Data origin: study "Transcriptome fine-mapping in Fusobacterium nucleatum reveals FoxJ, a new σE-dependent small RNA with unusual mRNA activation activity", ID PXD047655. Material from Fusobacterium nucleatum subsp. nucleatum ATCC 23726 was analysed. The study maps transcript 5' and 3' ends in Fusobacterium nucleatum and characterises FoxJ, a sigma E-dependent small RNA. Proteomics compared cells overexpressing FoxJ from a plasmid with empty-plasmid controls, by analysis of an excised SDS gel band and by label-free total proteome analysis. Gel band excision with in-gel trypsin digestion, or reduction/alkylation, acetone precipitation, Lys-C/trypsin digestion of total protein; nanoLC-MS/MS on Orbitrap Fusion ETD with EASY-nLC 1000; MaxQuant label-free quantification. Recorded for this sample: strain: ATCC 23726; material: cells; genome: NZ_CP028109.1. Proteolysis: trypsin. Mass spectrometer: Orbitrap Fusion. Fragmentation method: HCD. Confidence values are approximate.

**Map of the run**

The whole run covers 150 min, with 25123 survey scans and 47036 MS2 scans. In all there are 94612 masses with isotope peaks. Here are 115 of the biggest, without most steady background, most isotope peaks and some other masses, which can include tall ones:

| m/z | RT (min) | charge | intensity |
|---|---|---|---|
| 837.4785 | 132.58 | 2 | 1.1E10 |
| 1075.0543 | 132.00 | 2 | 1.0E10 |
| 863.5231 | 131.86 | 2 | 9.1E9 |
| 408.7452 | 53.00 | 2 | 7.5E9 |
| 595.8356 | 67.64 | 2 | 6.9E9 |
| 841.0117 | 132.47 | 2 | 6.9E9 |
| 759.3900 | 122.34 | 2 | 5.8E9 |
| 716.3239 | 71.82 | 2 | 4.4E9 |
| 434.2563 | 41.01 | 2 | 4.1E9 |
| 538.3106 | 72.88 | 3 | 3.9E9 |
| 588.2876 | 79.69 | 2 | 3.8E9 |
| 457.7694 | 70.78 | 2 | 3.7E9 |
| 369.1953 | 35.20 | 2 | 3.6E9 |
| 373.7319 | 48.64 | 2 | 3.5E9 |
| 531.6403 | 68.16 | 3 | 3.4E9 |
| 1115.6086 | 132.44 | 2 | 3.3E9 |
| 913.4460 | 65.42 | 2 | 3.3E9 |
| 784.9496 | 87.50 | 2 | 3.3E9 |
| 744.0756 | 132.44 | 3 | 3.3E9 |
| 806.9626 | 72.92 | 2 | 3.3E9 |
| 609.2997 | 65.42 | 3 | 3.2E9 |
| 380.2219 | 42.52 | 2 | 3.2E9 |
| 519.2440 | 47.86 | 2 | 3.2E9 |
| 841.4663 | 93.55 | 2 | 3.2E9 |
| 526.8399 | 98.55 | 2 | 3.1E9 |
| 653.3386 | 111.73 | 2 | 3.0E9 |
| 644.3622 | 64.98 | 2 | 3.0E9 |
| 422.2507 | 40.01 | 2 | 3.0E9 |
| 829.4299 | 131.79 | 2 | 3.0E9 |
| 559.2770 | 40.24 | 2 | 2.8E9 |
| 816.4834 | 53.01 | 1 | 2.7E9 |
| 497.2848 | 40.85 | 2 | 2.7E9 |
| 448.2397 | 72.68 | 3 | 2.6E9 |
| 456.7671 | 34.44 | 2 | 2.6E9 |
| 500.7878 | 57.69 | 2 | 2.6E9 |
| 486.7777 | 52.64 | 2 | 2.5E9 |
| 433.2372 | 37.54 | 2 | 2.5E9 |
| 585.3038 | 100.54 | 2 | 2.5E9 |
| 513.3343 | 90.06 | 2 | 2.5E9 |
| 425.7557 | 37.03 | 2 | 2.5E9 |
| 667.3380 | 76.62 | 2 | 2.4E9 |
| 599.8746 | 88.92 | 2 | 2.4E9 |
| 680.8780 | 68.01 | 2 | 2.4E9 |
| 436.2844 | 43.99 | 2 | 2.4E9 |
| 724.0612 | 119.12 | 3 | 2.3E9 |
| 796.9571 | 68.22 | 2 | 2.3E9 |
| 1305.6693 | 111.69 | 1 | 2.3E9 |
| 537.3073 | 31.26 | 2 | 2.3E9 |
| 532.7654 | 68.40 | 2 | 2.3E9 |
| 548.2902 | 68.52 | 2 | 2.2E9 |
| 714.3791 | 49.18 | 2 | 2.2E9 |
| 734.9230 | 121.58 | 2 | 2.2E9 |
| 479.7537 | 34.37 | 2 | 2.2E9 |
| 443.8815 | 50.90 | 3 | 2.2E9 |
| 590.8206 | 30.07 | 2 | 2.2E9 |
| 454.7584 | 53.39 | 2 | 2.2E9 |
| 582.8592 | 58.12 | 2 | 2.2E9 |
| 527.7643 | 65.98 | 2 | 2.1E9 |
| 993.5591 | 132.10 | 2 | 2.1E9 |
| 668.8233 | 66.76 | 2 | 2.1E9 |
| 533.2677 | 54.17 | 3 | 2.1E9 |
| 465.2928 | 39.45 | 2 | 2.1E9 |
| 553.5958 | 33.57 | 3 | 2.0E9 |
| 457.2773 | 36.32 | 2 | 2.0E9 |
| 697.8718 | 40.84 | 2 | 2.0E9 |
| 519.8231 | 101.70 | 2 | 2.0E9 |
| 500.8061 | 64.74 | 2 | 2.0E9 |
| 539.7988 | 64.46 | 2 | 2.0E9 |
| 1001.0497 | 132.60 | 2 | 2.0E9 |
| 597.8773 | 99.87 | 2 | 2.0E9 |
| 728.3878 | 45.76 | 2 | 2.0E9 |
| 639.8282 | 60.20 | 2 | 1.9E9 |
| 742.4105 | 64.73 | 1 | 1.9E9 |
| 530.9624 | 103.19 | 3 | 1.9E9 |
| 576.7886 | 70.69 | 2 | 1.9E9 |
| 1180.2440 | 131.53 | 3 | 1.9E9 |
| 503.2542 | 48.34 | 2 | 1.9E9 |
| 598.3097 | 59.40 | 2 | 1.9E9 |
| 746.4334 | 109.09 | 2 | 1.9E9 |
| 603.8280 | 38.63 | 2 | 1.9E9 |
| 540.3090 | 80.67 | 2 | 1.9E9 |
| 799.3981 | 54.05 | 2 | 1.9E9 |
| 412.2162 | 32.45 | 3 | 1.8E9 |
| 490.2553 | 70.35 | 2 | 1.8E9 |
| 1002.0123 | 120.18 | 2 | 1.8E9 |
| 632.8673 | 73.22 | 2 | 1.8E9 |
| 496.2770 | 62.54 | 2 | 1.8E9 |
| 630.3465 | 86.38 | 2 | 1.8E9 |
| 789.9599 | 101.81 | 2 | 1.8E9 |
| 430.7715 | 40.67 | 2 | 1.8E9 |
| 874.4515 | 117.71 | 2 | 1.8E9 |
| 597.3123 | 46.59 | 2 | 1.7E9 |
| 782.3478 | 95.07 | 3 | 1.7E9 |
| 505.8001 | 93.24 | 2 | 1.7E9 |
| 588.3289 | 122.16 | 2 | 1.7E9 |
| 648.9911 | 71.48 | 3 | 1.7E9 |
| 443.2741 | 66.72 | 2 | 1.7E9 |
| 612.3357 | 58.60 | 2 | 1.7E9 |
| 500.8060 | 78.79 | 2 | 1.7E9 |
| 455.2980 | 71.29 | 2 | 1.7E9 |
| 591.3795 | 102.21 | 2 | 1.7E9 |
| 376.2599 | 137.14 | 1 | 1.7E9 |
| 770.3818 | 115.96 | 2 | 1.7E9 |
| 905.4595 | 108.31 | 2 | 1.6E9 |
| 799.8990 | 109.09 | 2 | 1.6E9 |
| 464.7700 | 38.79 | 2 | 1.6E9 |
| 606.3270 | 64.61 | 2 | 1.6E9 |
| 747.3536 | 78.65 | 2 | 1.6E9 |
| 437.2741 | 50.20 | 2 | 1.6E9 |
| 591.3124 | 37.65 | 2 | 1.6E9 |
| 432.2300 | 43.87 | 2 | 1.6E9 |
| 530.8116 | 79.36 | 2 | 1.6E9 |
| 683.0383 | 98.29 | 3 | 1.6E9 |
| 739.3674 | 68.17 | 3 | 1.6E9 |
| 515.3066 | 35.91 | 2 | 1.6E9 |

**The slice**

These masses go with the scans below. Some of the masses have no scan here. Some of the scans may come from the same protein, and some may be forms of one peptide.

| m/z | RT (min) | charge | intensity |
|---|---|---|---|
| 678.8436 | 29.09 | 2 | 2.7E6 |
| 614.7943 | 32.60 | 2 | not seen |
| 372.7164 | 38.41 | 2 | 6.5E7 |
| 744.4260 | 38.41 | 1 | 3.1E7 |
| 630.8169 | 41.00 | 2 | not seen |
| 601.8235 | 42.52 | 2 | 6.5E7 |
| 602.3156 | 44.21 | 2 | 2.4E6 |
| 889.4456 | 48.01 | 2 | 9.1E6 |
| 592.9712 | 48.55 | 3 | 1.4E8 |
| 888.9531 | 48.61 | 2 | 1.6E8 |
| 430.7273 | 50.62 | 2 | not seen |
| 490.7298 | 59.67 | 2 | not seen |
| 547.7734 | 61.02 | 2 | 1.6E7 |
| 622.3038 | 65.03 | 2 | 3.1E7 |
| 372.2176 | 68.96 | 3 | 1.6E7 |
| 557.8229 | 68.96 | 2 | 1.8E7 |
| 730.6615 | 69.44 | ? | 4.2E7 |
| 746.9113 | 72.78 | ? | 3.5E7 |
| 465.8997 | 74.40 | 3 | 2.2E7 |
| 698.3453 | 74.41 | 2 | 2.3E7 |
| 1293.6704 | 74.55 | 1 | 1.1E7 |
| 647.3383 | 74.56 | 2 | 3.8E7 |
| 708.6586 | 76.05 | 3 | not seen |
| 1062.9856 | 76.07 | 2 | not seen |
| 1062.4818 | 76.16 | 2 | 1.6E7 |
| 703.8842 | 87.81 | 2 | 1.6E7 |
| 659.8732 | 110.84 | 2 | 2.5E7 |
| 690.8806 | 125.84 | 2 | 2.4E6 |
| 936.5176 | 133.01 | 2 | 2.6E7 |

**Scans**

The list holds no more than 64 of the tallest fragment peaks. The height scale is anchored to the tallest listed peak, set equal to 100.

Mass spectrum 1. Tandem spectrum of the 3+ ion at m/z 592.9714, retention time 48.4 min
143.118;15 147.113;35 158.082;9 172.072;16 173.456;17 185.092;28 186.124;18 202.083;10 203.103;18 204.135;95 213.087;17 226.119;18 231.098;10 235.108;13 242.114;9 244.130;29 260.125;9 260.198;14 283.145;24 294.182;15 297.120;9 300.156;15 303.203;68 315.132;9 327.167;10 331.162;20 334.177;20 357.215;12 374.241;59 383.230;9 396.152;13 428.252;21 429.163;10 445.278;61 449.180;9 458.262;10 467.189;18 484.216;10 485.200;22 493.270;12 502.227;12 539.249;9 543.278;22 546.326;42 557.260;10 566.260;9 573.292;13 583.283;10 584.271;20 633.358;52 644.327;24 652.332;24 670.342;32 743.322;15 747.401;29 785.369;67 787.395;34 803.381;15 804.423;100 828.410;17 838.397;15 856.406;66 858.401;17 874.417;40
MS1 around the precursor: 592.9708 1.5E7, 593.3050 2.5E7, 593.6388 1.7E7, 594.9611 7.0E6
Peak annotations: 147.113 = y1, 204.135 = y2, 303.203 = y3, 374.241 = y4, 445.278 = y5, 546.326 = y6, 633.358 = y7, 747.401 = y8, 804.423 = y9, 231.098 = b2, 803.381 = b7, 874.417 = b8, 787.395 = b16²⁺, 186.124 = y2-H2O, 357.215 = y4-NH3, 428.252 = y5-NH3, 213.087 = b2-H2O, 429.163 = b4-H2O, 557.260 = b5-H2O, 670.342 = b6-H2O, 785.369 = b7-H2O, 856.406 = b8-H2O, 203.103 = a2, 172.072 = int GN, 202.083 = int NS, 242.114 = int STA-H2O, 244.130 = int DK, 260.125 = int STA, 300.156 = int LDA, 331.162 = int STAA, 458.262 = int TDKL
Suggested sequence: ETTDKLDAVGNSTAAVGK
How sure: 99%

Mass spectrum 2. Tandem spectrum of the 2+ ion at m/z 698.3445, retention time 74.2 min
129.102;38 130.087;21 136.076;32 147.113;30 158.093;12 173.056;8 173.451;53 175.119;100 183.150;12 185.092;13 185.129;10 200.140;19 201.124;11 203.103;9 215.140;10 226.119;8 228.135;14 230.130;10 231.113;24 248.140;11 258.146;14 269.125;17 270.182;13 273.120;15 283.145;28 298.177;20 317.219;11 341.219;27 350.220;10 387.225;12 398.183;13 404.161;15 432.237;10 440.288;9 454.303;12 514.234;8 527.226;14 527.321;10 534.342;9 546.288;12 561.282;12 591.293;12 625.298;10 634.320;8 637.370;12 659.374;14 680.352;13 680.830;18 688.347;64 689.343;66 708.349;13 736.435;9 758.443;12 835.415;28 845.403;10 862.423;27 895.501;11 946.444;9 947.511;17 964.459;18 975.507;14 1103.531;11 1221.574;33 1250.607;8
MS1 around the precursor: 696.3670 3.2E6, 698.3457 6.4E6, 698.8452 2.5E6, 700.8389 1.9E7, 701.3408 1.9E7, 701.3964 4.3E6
Peak annotations: 175.119 = y1, 591.293 = y5, 688.347 = y6, 835.415 = y7, 964.459 = y8, 634.320 = y10²⁺, 432.237 = b3, 561.282 = b4, 708.349 = b5, 862.423 = b7, 975.507 = b8, 1221.574 = b10, 158.093 = y1-NH3, 273.120 = y2-NH3, 404.161 = y3-NH3, 946.444 = y8-H2O, 1103.531 = y9-NH3, 1250.607 = y10-NH3, 845.403 = b7-NH3, 248.140 = a2, 680.352 = a5, 947.511 = a8, 689.343 = parent-H2O²⁺, 514.234 = int PGIMD
Suggested sequence: QFREFPGIMDR
How sure: 99%

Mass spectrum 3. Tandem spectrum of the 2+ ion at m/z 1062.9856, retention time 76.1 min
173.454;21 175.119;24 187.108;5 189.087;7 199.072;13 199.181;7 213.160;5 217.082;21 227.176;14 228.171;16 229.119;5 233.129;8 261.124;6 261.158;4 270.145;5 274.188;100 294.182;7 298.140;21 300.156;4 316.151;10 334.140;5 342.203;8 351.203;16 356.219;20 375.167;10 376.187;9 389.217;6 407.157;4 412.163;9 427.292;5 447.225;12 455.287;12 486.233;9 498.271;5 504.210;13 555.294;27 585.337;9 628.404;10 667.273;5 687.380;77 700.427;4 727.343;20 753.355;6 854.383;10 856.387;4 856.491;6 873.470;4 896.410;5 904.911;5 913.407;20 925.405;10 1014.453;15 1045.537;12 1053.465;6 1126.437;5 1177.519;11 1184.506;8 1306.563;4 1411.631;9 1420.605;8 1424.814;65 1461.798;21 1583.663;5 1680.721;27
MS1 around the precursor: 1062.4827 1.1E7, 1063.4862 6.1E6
Peak annotations: 294.182 = y2, 351.203 = y3, 498.271 = y4, 555.294 = y5, 727.343 = y7, 856.387 = y8, 913.407 = y9, 1014.453 = y10, 1177.519 = y11, 1306.563 = y12, 1420.605 = y13, 1583.663 = y14, 1680.721 = y15, 904.911 = y16²⁺, 217.082 = b2, 316.151 = b3, 199.072 = b2-H2O, 298.140 = b3-H2O, 189.087 = a2, 375.167 = int PYN, 389.217 = int KPY, 407.157 = int YNE, 504.210 = int PYNE, 667.273 = int PYNEY
Suggested sequence: DTVKPYNEYTGEGDGFGFK with an M+1 precursor
How sure: 99%

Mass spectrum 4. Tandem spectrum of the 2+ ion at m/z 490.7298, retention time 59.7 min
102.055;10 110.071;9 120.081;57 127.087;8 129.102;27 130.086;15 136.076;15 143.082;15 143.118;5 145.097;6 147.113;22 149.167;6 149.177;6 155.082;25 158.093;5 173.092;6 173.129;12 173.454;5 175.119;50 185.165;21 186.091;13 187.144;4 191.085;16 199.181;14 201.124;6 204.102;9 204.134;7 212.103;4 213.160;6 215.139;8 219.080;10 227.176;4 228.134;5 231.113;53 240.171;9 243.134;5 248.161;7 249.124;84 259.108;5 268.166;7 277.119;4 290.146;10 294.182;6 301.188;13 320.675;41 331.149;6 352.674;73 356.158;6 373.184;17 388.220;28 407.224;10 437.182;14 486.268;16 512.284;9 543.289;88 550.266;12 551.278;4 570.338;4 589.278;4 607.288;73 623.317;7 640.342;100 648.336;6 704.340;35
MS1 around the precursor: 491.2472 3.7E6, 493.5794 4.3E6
Peak annotations: 175.119 = y1, 290.146 = y2, 437.182 = y3, 550.266 = y4, 607.288 = y5, 704.340 = y6, 352.674 = y6²⁺, 277.119 = b2, 158.093 = y1-NH3, 373.184 = y3-CH4SO, 486.268 = y4-CH4SO, 543.289 = y5-CH4SO, 589.278 = y5-H2O, 640.342 = y6-CH4SO, 320.675 = y6-CH4SO²⁺, 259.108 = b2-H2O, 356.158 = b3-H2O, 102.055 = a1, 249.124 = a2, 268.166 = int PGI, 120.081 = immonium F
Suggested sequence: EFPGIM(+15.99)DR
How sure: 99%

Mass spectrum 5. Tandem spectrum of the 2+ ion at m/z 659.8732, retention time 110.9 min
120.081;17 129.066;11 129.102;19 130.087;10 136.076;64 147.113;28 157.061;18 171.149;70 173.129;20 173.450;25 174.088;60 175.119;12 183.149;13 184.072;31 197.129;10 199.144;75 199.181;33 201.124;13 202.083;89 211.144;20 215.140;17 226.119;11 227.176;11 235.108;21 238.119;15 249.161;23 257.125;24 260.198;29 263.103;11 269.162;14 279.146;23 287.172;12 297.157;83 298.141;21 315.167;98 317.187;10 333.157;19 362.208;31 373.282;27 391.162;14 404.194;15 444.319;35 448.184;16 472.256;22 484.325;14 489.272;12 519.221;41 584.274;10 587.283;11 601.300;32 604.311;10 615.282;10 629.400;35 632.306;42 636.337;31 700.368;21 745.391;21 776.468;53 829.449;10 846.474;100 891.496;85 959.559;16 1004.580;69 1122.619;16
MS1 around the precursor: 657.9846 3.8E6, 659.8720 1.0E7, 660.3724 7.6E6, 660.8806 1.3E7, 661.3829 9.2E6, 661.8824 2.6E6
Peak annotations: 147.113 = y1, 260.198 = y2, 373.282 = y3, 444.319 = y4, 629.400 = y6, 776.468 = y7, 891.496 = y8, 1004.580 = y9, 202.083 = b2, 315.167 = b3, 129.102 = y1-H2O, 130.087 = y1-NH3, 184.072 = b2-H2O, 297.157 = b3-H2O, 298.141 = b3-NH3, 174.088 = a2, 287.172 = a3, 173.129 = int SI-CO, 199.181 = int II-CO, 201.124 = int SI, 227.176 = int II, 235.108 = int DF-CO, 257.125 = int GQA, 263.103 = int DF, 333.157 = int FGQ, 404.194 = int FGQA, 448.184 = int DFGQ, 489.272 = int IIDF, 120.081 = immonium F
Suggested sequence: NSIIDFGQALLK
How sure: 99%

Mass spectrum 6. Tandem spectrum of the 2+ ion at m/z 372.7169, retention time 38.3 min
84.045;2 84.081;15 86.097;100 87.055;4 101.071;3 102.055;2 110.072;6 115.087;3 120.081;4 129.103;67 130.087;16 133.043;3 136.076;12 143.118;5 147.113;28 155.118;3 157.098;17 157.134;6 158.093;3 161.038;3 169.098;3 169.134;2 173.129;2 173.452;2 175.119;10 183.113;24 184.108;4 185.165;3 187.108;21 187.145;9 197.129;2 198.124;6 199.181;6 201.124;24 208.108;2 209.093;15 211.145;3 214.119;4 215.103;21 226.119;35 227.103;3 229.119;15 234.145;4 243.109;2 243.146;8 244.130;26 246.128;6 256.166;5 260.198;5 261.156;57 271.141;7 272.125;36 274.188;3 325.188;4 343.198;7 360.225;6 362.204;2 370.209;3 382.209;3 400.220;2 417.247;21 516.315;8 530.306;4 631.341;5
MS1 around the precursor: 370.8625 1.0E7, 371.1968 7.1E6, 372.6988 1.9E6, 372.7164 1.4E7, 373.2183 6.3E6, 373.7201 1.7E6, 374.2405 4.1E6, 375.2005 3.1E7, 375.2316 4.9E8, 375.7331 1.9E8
Peak annotations: 147.113 = y1, 261.156 = y2, 360.225 = y3, 417.247 = y4, 516.315 = y5, 631.341 = y6, 229.119 = b2, 129.103 = y1-H2O, 130.087 = y1-NH3, 243.146 = y2-H2O, 244.130 = y2-NH3, 343.198 = y3-NH3, 400.220 = y4-NH3, 201.124 = a2, 157.098 = int VG, 187.108 = int DV-CO, 214.119 = int VN, 215.103 = int DV, 256.166 = int VGV, 271.141 = int GVN, 272.125 = int DVG, 370.209 = int VGVN, 84.081 = immonium K-NH3, 86.097 = immonium L/I, 87.055 = immonium N
Suggested sequence: LDVGVNK
How sure: 99%

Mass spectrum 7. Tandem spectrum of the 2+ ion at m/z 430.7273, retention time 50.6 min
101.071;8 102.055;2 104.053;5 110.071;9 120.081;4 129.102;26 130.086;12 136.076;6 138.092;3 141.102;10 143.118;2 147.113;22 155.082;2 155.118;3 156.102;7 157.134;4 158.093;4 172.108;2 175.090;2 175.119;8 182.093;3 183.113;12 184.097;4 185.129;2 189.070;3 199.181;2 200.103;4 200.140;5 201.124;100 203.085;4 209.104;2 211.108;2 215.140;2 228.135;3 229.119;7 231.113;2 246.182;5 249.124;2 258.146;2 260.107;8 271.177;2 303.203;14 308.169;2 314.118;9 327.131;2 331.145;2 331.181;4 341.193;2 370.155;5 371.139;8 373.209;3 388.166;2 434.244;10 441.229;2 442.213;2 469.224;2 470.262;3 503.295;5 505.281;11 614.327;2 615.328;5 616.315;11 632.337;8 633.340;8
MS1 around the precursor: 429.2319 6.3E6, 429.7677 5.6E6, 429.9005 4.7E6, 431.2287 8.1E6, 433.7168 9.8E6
Peak annotations: 147.113 = y1, 503.295 = y4, 632.337 = y5, 229.119 = b2, 129.102 = y1-H2O, 130.086 = y1-NH3, 614.327 = y5-H2O, 211.108 = b2-H2O, 201.124 = a2, 102.055 = immonium E
Suggested sequence: DLENKNK
How sure: 35%
Alternatives: DLENTLR - 30%
Different peptides fit this precursor.
Likely interfering peptide: DLQAMGVK (2+), giving 246.182 = y2, 303.203 = y3, 434.244 = y4, 505.281 = y5, 633.340 = y6

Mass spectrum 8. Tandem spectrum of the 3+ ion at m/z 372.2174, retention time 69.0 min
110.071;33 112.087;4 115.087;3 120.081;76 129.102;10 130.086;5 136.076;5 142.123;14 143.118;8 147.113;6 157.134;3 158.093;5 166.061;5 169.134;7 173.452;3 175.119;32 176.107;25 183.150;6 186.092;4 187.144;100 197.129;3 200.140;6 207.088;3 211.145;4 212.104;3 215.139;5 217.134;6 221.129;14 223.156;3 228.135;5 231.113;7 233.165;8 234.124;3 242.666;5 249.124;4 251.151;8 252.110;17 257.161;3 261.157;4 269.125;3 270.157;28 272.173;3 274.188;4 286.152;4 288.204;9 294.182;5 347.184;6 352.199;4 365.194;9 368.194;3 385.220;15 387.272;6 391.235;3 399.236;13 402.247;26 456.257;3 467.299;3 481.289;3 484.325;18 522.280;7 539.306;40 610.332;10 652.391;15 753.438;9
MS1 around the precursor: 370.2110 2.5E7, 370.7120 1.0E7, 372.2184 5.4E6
Peak annotations: 175.119 = y1, 288.204 = y2, 402.247 = y3, 539.306 = y4, 270.157 = y4²⁺, 652.391 = y5, 753.438 = y6, 215.139 = b2, 158.093 = y1-NH3, 385.220 = y3-NH3, 522.280 = y4-NH3, 197.129 = b2-H2O, 187.144 = a2, 200.140 = int NL-CO, 221.129 = int FT-CO, 223.156 = int IH-CO, 228.135 = int NL, 231.113 = int FT-H2O, 249.124 = int FT, 251.151 = int IH, 252.110 = int HN, 352.199 = int TIH, 365.194 = int IHN, 110.071 = immonium H, 112.087 = immonium R-NH3, 120.081 = immonium F
Suggested sequence: TIFTIHNLR
How sure: 99%

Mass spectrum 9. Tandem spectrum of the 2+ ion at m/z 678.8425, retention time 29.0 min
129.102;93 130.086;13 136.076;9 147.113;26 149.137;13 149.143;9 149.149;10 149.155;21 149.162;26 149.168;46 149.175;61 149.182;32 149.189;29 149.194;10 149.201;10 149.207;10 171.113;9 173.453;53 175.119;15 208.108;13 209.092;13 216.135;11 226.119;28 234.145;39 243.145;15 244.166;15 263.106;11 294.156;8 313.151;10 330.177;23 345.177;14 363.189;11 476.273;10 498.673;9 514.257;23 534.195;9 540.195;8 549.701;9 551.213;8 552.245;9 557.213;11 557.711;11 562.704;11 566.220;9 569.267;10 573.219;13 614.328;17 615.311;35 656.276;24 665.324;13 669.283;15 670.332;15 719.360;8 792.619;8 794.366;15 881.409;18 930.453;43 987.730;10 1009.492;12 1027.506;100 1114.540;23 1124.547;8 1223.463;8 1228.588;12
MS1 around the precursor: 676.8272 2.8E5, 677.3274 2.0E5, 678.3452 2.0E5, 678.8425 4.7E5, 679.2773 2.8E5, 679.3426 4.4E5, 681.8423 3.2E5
Peak annotations: 147.113 = y1, 234.145 = y2, 363.189 = y3, 476.273 = y4, 719.360 = y6, 930.453 = y8, 1027.506 = y9, 514.257 = y9²⁺, 1114.540 = y10, 1228.588 = y11, 243.145 = b2, 330.177 = b3, 881.409 = b8, 129.102 = y1-H2O, 130.086 = y1-NH3, 216.135 = y2-H2O, 345.177 = y3-H2O, 1009.492 = y9-H2O, 226.119 = b2-NH3, 313.151 = b3-NH3, 670.332 = parent-NH3²⁺, 552.245 = int PPNNE, 665.324 = int PPNNEL
Suggested sequence: KNSPPNNELESK
How sure: 99%

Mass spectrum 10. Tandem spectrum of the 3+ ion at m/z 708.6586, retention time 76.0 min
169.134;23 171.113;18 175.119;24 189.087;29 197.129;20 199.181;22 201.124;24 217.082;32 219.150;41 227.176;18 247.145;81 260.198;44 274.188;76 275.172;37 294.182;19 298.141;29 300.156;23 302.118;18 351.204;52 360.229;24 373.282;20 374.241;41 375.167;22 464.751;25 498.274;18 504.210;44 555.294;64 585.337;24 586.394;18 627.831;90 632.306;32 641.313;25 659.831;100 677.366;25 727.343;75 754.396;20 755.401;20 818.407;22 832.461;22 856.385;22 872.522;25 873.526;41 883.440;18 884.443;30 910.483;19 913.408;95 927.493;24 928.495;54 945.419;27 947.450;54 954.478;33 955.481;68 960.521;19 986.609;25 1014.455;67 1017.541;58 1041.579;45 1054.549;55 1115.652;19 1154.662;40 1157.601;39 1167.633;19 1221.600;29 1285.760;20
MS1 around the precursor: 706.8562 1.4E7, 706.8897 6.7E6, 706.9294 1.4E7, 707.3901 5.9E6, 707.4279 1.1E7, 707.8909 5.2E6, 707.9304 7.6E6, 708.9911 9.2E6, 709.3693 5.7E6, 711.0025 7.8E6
Peak annotations: 294.182 = y2, 351.204 = y3, 498.274 = y4, 555.294 = y5, 727.343 = y7, 856.385 = y8, 913.408 = y9, 1014.455 = y10, 217.082 = b2, 818.407 = b7, 947.450 = b8, 298.141 = b3-H2O, 189.087 = a2, 375.167 = int PYN, 504.210 = int PYNE
Suggested sequence: DTVKPYNEYTGEGDGFGFK
How sure: 99%
Likely interfering peptide: VPGM(+15.99)GGAMDLVVGAK (2+), giving 197.129 = b2, 275.172 = y3, 374.241 = y4, 586.394 = y6, 832.461 = y8, 945.419 = b10, 960.521 = y10, 1017.541 = y11, 1221.600 = y13

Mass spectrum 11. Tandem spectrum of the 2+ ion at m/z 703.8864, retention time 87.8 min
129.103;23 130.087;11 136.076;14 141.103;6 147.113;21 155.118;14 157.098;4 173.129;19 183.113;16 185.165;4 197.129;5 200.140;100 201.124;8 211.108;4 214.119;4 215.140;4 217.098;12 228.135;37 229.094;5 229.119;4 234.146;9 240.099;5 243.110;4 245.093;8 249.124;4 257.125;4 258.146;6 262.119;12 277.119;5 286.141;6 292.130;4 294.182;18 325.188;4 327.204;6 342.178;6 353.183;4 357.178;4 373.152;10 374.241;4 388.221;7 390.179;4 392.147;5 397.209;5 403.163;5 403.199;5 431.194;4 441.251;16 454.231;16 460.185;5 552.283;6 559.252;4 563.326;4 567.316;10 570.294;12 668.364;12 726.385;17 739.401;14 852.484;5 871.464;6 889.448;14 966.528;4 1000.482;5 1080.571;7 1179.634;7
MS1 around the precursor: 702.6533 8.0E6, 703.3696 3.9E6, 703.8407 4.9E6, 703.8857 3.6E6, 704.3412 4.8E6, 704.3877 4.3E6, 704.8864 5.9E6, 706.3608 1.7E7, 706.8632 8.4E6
Peak annotations: 147.113 = y1, 234.146 = y2, 397.209 = y3, 454.231 = y4, 567.316 = y5, 852.484 = y8, 966.528 = y9, 1080.571 = y10, 1179.634 = y11, 228.135 = b2, 327.204 = b3, 441.251 = b4, 129.103 = y1-H2O, 130.087 = y1-NH3, 211.108 = b2-NH3, 200.140 = a2, 197.129 = int TL-H2O, 214.119 = int VN, 215.140 = int TL, 229.094 = int NN, 342.178 = int NNL, 136.076 = immonium Y
Suggested sequence: NIVNNLATLGYSK
How sure: 99%
Likely interfering peptide: FNQQYGVEFFK (2+), giving 262.119 = b2, 294.182 = y2, 390.179 = b3, 570.294 = y4, 726.385 = y6, 889.448 = y7

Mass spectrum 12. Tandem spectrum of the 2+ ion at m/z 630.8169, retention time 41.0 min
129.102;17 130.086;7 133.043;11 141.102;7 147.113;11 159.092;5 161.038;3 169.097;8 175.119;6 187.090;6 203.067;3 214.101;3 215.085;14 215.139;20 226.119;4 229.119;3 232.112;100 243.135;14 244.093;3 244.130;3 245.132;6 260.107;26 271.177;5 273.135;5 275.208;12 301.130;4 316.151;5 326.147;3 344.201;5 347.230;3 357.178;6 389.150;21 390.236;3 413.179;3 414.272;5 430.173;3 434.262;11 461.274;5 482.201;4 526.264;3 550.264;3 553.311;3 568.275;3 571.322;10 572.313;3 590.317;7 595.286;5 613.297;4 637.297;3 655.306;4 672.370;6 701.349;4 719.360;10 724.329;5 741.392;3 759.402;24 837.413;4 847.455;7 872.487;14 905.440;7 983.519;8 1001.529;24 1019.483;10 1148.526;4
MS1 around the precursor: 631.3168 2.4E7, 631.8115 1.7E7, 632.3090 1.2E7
Peak annotations: 147.113 = y1, 347.230 = y3, 434.262 = y4, 571.322 = y5, 672.370 = y6, 759.402 = y7, 872.487 = y8, 1001.529 = y9, 260.107 = b2, 389.150 = b3, 129.102 = y1-H2O, 130.086 = y1-NH3, 553.311 = y5-H2O, 741.392 = y7-H2O, 983.519 = y9-H2O, 133.043 = a1, 232.112 = a2, 229.119 = int VE, 326.147 = int STH, 413.179 = int STHS
Suggested sequence: C(+57.02)VEISTHSSLK
How sure: 99%
Likely interfering peptide: IENWEEADKK (2+), giving 243.135 = b2, 275.208 = y2, 357.178 = b3, 390.236 = y3, 461.274 = y4, 590.317 = y5, 719.360 = y6, 905.440 = y7, 1019.483 = y8, 1148.526 = y9

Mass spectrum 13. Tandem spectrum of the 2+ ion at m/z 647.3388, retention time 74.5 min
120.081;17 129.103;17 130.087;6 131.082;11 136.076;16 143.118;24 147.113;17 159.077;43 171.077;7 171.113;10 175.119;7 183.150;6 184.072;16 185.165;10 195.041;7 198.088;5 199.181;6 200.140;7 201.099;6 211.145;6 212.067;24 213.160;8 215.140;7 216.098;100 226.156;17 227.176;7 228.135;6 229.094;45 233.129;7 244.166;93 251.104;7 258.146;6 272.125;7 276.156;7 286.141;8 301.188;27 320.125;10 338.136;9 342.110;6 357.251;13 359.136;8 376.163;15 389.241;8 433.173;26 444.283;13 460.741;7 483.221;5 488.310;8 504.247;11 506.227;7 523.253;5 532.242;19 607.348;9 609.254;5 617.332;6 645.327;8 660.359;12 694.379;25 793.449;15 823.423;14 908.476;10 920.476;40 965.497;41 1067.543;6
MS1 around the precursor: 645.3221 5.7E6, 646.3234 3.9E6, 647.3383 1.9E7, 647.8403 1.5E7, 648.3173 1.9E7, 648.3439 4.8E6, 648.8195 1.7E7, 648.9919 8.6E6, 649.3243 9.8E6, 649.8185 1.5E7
Peak annotations: 147.113 = y1, 244.166 = y2, 357.251 = y3, 444.283 = y4, 607.348 = y5, 694.379 = y6, 793.449 = y7, 908.476 = y8, 965.497 = y9, 159.077 = b2, 216.098 = b3, 129.103 = y1-H2O, 130.087 = y1-NH3, 226.156 = y2-H2O, 198.088 = b3-H2O, 483.221 = b6-H2O, 131.082 = a2, 143.118 = int GL-CO, 171.113 = int GL, 183.150 = int LP-CO, 211.145 = int LP, 228.135 = int GGL, 251.104 = int SY, 272.125 = int GDV, 286.141 = int LGD, 320.125 = int SYS-H2O, 338.136 = int SYS, 136.076 = immonium Y
Suggested sequence: TGGLGDVSYSLPK
How sure: 99%
Likely interfering peptide: NNFPYGDVIEK (2+), giving 229.094 = b2, 276.156 = y2, 376.163 = b3, 389.241 = y3, 488.310 = y4, 660.359 = y6, 823.423 = y7, 920.476 = y8, 1067.543 = y9

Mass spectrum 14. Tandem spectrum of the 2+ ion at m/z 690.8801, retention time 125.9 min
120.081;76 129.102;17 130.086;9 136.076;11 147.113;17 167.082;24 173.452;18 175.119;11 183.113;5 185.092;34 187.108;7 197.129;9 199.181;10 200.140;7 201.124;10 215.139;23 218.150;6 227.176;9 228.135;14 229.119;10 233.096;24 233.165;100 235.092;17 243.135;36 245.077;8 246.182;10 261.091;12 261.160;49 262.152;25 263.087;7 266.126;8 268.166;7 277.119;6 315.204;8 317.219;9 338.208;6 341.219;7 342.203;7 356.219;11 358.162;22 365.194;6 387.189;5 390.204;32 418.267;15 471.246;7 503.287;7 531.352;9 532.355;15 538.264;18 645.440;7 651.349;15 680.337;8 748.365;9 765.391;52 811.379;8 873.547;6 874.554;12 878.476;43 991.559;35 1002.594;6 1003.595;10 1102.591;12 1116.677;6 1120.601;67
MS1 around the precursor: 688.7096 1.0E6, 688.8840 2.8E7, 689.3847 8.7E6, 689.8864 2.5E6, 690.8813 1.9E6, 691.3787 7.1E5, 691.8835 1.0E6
Peak annotations: 175.119 = y1, 262.152 = y2, 538.264 = y4, 651.349 = y5, 765.391 = y6, 878.476 = y7, 991.559 = y8, 1120.601 = y9, 261.160 = b2, 390.204 = b3, 503.287 = b4, 748.365 = y6-NH3, 1102.591 = b9-NH3, 233.165 = a2, 199.181 = int LI-CO, 200.140 = int IN-CO, 215.139 = int IE-CO, 227.176 = int LI, 228.135 = int IN, 243.135 = int IE, 277.119 = int FE, 338.208 = int IEL-H2O, 341.219 = int LIN, 356.219 = int IEL, 120.081 = immonium F
Suggested sequence: FIELINIFESR
How sure: 99%

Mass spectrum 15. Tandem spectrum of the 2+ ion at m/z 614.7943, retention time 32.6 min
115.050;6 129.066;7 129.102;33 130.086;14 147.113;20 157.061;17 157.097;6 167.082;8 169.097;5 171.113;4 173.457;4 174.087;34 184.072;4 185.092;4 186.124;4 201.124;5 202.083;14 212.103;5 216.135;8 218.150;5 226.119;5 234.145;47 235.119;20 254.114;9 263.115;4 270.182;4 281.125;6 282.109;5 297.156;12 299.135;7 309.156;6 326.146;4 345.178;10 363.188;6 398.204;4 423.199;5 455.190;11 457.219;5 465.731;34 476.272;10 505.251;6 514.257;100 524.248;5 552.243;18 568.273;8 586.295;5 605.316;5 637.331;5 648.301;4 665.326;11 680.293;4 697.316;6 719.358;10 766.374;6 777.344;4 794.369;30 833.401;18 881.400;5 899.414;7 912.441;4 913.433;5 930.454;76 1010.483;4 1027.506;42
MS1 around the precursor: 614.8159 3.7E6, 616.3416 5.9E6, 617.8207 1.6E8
Compared with scan 9, the neutral mass is about 128.10 Da lighter. Recurring here: scan 9's y1, y2, y3, y4, y6, y8, y9 and y9²⁺. Shifted by that mass: that scan's b3 to 202.083 (b2 here).
Peak annotations: 147.113 = y1, 234.145 = y2, 363.188 = y3, 476.272 = y4, 605.316 = y5, 719.358 = y6, 833.401 = y7, 930.454 = y8, 465.731 = y8²⁺, 1027.506 = y9, 514.257 = y9²⁺, 202.083 = b2, 299.135 = b3, 129.102 = y1-H2O, 130.086 = y1-NH3, 216.135 = y2-H2O, 345.178 = y3-H2O, 912.441 = y8-H2O, 913.433 = y8-NH3, 457.219 = y8-NH3²⁺, 1010.483 = y9-NH3, 505.251 = y9-H2O²⁺, 184.072 = b2-H2O, 281.125 = b3-H2O, 282.109 = b3-NH3, 174.087 = a2, 157.097 = int SP-CO, 167.082 = int SP-H2O, 185.092 = int SP, 212.103 = int PN, 309.156 = int PPN, 326.146 = int PNN, 423.199 = int PPNN, 455.190 = int PNNE, 552.243 = int PPNNE, 568.273 = int PNNEL, 665.326 = int PPNNEL, 697.316 = int PNNELE
Suggested sequence: NSPPNNELESK
How sure: 99%

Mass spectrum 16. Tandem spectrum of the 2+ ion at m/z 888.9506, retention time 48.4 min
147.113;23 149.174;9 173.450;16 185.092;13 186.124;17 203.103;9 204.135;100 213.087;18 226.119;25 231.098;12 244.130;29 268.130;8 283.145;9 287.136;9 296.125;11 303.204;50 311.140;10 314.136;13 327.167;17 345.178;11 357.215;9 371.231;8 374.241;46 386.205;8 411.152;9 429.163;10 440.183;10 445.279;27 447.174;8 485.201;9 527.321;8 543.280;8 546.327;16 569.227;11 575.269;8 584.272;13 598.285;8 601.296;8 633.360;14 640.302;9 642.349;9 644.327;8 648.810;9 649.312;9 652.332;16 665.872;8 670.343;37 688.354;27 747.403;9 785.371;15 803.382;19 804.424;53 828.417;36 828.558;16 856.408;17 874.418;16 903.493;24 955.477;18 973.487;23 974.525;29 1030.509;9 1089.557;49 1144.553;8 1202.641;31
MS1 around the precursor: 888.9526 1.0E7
Same neutral mass as scan 1, in a different charge state and at about the same time. Shared peaks include scan 1's y2, y3, y4, y5, y6, y7, y8 and y9.
Peak annotations: 147.113 = y1, 204.135 = y2, 303.204 = y3, 374.241 = y4, 445.279 = y5, 546.327 = y6, 633.360 = y7, 747.403 = y8, 804.424 = y9, 903.493 = y10, 974.525 = y11, 1089.557 = y12, 1202.641 = y13, 665.872 = y14²⁺, 231.098 = b2, 447.174 = b4, 575.269 = b5, 688.354 = b6, 803.382 = b7, 874.418 = b8, 973.487 = b9, 1030.509 = b10, 1144.553 = b11, 186.124 = y2-H2O, 357.215 = y4-NH3, 213.087 = b2-H2O, 314.136 = b3-H2O, 429.163 = b4-H2O, 670.343 = b6-H2O, 785.371 = b7-H2O, 856.408 = b8-H2O, 955.477 = b9-H2O, 203.103 = a2, 244.130 = int DK, 327.167 = int TDK-H2O, 345.178 = int TDK
Suggested sequence: ETTDKLDAVGNSTAAVGK
How sure: 99%

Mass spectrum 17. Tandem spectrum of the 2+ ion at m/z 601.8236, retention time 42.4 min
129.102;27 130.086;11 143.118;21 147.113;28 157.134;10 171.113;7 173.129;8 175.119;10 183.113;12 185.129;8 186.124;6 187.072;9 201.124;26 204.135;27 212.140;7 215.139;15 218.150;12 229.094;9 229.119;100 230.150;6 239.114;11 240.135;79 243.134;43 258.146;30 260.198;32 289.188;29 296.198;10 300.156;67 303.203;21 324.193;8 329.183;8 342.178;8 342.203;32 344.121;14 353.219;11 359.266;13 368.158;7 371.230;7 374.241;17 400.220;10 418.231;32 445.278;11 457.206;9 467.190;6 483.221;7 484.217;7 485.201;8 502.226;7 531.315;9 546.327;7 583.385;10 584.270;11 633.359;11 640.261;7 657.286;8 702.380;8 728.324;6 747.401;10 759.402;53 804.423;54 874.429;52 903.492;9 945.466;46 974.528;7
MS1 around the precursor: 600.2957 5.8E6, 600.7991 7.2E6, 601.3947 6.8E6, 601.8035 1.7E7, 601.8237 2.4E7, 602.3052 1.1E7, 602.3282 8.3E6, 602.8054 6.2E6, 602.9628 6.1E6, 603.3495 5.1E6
Compared with scan 16, the neutral mass is about 574.25 Da lighter. Recurring here: scan 16's y4, y5, y6, y7, y8, y9, y10 and y11. Moved by the same mass: that scan's b8 to 300.156 (b3 here).
Peak annotations: 147.113 = y1, 204.135 = y2, 303.203 = y3, 374.241 = y4, 445.278 = y5, 546.327 = y6, 633.359 = y7, 747.401 = y8, 804.423 = y9, 903.492 = y10, 974.528 = y11, 229.119 = b2, 300.156 = b3, 129.102 = y1-H2O, 130.086 = y1-NH3, 186.124 = y2-H2O, 201.124 = a2, 342.178 = int AVGN
Suggested sequence: LDAVGNSTAAVGK
How sure: 99%

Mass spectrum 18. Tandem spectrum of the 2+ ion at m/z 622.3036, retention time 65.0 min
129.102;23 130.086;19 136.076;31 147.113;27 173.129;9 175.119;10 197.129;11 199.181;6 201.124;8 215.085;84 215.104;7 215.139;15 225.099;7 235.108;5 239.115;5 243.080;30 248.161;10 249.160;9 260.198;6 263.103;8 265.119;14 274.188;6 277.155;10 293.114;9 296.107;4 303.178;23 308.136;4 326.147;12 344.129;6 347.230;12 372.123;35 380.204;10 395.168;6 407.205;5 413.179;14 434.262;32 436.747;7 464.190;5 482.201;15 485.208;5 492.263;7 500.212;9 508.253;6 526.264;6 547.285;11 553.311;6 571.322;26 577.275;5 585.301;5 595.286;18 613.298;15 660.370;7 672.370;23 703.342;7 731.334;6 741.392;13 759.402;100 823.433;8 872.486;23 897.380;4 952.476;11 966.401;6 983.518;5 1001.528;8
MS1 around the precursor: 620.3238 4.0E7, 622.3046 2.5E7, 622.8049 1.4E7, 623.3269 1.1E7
Compared with scan 12, this peptide measures about 17.03 Da lighter. Recurring here: scan 12's y1, y3, y4, y5, y6, y7, y8 and y9. Moved by the same mass: that scan's b2 to 243.080, b3 to 372.123.
Peak annotations: 147.113 = y1, 260.198 = y2, 347.230 = y3, 434.262 = y4, 571.322 = y5, 672.370 = y6, 759.402 = y7, 380.204 = y7²⁺, 872.486 = y8, 436.747 = y8²⁺, 1001.528 = y9, 243.080 = b2, 372.123 = b3, 485.208 = b4, 897.380 = b8, 129.102 = y1-H2O, 130.086 = y1-NH3, 553.311 = y5-H2O, 277.155 = y5-H2O²⁺, 741.392 = y7-H2O, 983.518 = y9-H2O, 492.263 = y9-H2O²⁺, 966.401 = b9-H2O, 215.085 = a2, 344.129 = a3, 613.298 = parent-H2O²⁺, 173.129 = int IS-CO, 201.124 = int IS, 225.099 = int HS, 239.115 = int TH, 308.136 = int STH-H2O, 326.147 = int STH, 413.179 = int STHS
Suggested sequence: C(+39.99)VEISTHSSLK
How sure: 75%

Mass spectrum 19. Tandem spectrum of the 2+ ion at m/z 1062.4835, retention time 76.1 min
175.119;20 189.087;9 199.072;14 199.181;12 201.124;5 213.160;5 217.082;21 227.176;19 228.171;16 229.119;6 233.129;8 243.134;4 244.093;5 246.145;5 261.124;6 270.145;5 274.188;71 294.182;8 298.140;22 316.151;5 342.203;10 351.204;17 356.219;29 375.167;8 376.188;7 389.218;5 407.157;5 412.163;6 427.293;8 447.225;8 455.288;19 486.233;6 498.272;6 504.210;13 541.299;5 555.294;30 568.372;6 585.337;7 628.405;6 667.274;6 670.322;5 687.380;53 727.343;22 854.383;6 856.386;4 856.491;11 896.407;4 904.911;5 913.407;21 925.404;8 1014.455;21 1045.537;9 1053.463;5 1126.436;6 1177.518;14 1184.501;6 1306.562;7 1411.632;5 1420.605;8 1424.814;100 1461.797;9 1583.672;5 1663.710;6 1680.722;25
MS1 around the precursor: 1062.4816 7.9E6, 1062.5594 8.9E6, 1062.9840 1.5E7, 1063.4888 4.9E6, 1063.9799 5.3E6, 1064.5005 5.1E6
The same neutral mass as scan 10, in a different charge state and at about the same time. Shared peaks include scan 10's y2, y3, y4, y5, y7, y8, y9 and y10.
Peak annotations: 294.182 = y2, 351.204 = y3, 498.272 = y4, 555.294 = y5, 670.322 = y6, 727.343 = y7, 856.386 = y8, 913.407 = y9, 1014.455 = y10, 1177.518 = y11, 1306.562 = y12, 1420.605 = y13, 1583.672 = y14, 1680.722 = y15, 904.911 = y16²⁺, 217.082 = b2, 316.151 = b3, 541.299 = b5, 896.407 = y16-NH3²⁺, 199.072 = b2-H2O, 298.140 = b3-H2O, 189.087 = a2, 244.093 = int GEG, 375.167 = int PYN, 389.218 = int KPY, 407.157 = int YNE, 504.210 = int PYNE, 667.274 = int PYNEY
Suggested sequence: DTVKPYNEYTGEGDGFGFK
How sure: 99%

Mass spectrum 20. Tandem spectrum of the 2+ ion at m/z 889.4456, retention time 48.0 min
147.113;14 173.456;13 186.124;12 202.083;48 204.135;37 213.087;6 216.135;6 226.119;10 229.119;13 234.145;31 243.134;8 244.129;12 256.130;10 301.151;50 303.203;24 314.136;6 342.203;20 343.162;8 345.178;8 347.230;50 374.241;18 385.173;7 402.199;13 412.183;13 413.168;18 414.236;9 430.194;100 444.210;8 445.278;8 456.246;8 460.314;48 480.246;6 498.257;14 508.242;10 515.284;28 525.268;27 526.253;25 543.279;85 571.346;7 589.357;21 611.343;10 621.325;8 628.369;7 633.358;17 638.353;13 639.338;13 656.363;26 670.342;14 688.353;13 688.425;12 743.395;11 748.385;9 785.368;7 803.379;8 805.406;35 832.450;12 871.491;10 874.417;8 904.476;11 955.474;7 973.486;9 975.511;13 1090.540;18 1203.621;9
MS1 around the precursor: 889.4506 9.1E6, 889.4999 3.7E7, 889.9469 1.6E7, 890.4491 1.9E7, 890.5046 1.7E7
Relative to scan 1, this peptide measures about 0.98 Da heavier. Recurring here: scan 1's b7, b8, y1, y2, y3, y4, y5 and y7. Shifted by that mass: that scan's y8 to 748.385, y9 to 805.406.
Peak annotations: 147.113 = y1, 204.135 = y2, 303.203 = y3, 374.241 = y4, 445.278 = y5, 633.358 = y7, 748.385 = y8, 805.406 = y9, 904.476 = y10, 975.511 = y11, 1090.540 = y12, 1203.621 = y13, 688.353 = b6, 803.379 = b7, 874.417 = b8, 973.486 = b9, 186.124 = y2-H2O, 213.087 = b2-H2O, 314.136 = b3-H2O, 670.342 = b6-H2O, 785.368 = b7-H2O, 955.474 = b9-H2O, 226.119 = int TAA-H2O, 244.129 = int TAA, 343.162 = int DAVG, 345.178 = int TDK
Suggested sequence: ETTDKLDAVGN(+0.98)STAAVGK
How sure: 99%

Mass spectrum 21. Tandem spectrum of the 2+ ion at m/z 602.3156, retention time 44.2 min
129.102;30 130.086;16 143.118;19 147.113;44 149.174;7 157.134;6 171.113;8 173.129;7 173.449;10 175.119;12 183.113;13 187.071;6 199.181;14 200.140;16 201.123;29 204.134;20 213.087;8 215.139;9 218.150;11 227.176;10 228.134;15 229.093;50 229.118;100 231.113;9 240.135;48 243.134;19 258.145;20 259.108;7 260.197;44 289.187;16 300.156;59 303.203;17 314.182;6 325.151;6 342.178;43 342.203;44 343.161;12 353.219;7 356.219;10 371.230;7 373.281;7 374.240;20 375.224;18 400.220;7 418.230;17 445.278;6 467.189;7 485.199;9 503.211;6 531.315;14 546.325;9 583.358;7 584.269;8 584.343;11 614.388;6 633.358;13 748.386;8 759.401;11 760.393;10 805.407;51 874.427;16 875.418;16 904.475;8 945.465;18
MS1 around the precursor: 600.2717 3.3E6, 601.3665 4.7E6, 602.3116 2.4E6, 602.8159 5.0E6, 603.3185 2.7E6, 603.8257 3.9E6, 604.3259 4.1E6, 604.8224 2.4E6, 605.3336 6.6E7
Relative to scan 17, this peptide measures about 0.98 Da heavier. Recurring here: scan 17's b3, y1, y2, y3, y4, y5, y6 and y7. Shifted by that mass: that scan's y8 to 748.386, y9 to 805.407, y10 to 904.475.
Peak annotations: 147.113 = y1, 204.134 = y2, 303.203 = y3, 374.240 = y4, 445.278 = y5, 546.325 = y6, 633.358 = y7, 748.386 = y8, 805.407 = y9, 904.475 = y10, 229.118 = b2, 300.156 = b3, 129.102 = y1-H2O, 130.086 = y1-NH3, 201.123 = a2, 228.134 = int AVG, 343.161 = int DAVG
Suggested sequence: LDAVGN(+0.98)STAAVGK
How sure: 99%

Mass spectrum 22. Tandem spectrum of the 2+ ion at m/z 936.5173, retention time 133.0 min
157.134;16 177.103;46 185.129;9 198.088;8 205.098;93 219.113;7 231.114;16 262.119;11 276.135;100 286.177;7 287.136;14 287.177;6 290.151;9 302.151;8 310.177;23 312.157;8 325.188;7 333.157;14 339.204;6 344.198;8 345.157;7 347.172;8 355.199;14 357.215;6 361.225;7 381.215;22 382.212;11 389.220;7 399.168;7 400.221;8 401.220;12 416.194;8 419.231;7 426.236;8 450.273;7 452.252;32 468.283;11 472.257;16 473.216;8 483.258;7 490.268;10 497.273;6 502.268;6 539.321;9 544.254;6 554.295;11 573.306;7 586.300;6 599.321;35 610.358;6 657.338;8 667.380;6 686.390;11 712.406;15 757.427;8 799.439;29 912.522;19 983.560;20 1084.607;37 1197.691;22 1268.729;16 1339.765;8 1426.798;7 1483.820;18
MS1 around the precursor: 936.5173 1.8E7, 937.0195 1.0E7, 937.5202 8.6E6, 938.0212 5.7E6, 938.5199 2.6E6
Peak annotations: 310.177 = y2, 381.215 = y3, 452.252 = y4, 599.321 = y5, 712.406 = y6, 799.439 = y7, 912.522 = y8, 983.560 = y9, 1084.607 = y10, 1197.691 = y11, 1268.729 = y12, 1339.765 = y13, 1426.798 = y14, 1483.820 = y15, 205.098 = b2, 276.135 = b3, 389.220 = b4, 586.300 = b7-H2O, 657.338 = b8-H2O, 177.103 = a2, 361.225 = a4, 157.134 = int AI-CO, 185.129 = int AI, 219.113 = int FA, 286.177 = int ALT, 287.136 = int GSAA, 290.151 = int FAA, 357.215 = int AALT, 419.231 = int SLFA
Suggested sequence: GFAIGSAALTALSLFAAYK
How sure: 99%

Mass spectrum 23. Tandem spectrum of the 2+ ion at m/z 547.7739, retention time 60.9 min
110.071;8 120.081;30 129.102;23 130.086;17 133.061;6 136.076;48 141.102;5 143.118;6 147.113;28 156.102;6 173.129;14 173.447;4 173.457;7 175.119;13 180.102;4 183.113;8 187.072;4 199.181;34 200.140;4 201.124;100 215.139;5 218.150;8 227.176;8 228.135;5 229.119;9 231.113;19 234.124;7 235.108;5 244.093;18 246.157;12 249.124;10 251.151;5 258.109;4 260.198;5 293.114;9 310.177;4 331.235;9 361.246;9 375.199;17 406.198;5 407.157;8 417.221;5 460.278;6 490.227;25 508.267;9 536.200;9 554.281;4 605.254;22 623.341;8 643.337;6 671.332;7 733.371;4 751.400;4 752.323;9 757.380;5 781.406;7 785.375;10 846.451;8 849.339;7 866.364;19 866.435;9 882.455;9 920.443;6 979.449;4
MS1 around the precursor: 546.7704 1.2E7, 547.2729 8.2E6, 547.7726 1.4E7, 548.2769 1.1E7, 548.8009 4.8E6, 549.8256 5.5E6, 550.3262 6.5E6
Peak annotations: 147.113 = y1, 218.150 = y2, 331.235 = y3, 460.278 = y4, 623.341 = y5, 751.400 = y6, 866.435 = y7, 229.119 = b2, 129.102 = y1-H2O, 130.086 = y1-NH3, 200.140 = y2-H2O, 201.124 = a2, 406.198 = int YEL, 407.157 = int DQY, 536.200 = int DQYE, 136.076 = immonium Y
Suggested sequence: DIDQYELAK
How sure: 99%

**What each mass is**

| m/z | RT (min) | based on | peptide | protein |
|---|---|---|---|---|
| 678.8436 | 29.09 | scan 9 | KNSPPNNELESK | Uncharacterized protein (D5RFH9) |
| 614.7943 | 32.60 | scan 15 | NSPPNNELESK | Uncharacterized protein (D5RFH9) |
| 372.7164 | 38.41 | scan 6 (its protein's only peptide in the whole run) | LDVGVNK | Uncharacterized protein (D5RBZ6) (rests on one peptide) |
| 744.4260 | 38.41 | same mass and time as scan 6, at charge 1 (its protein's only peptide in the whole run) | LDVGVNK | Uncharacterized protein (D5RBZ6) (rests on one peptide) |
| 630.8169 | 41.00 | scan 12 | C(+57.02)VEISTHSSLK | hppA |
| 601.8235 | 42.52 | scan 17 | LDAVGNSTAAVGK | hppA |
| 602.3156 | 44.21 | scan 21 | LDAVGN(+0.98)STAAVGK | hppA |
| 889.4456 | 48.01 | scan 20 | ETTDKLDAVGN(+0.98)STAAVGK | hppA |
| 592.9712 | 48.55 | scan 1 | ETTDKLDAVGNSTAAVGK | hppA |
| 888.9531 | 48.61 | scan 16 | ETTDKLDAVGNSTAAVGK | hppA |
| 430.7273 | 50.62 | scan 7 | DLENKNK (only a guess) | - |
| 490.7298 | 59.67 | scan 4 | EFPGIM(+15.99)DR | hppA |
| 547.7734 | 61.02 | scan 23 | DIDQYELAK | Uncharacterized protein (D5RFH9) |
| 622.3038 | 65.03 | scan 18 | C(+39.99)VEISTHSSLK (uncertain) | hppA, if the peptide is right |
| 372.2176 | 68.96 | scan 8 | TIFTIHNLR | glgA |
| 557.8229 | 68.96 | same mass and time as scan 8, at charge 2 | TIFTIHNLR | glgA |
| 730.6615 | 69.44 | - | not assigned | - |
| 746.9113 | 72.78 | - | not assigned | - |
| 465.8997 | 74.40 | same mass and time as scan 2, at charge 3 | QFREFPGIMDR | hppA |
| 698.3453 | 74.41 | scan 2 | QFREFPGIMDR | hppA |
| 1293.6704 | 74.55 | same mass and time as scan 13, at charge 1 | TGGLGDVSYSLPK | glgA |
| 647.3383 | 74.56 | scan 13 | TGGLGDVSYSLPK | glgA |
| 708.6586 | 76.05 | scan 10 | DTVKPYNEYTGEGDGFGFK | glgA |
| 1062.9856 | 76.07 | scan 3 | DTVKPYNEYTGEGDGFGFK with an M+1 precursor | glgA |
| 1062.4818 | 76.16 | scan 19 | DTVKPYNEYTGEGDGFGFK | glgA |
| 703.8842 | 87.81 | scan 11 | NIVNNLATLGYSK | ksgA |
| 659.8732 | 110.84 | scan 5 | NSIIDFGQALLK | Uncharacterized protein (D5RFH9) |
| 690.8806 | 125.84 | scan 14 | FIELINIFESR | ksgA |
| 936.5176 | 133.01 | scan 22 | GFAIGSAALTALSLFAAYK | hppA |

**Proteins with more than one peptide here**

- Scans 1, 2, 4, 12, 16, 17, 20, 21 and 22: 6 peptides of Putative K(+)-stimulated pyrophosphate-energized sodium pump (hppA, Q8RHJ2). These scans cover residues 437-473, 529-539 and 548-558 of its 671 residues. Scan 18 may belong here too.
- Scans 3, 8, 10, 13 and 19: 3 peptides of Glycogen synthase (glgA, Q8RF65). These scans cover residues 16-28, 154-162 and 388-406 of its 461 residues.
- Scans 5, 9, 15 and 23: 4 peptides of Uncharacterized protein (HMPREF0397_1964, D5RFH9). These scans cover residues 82-90 and 125-148 of its 184 residues.
- Scans 11 and 14: 2 peptides of Ribosomal RNA small subunit methyltransferase A (ksgA, D5RFY6). These scans cover residues 216-228 and 254-264 of its 264 residues.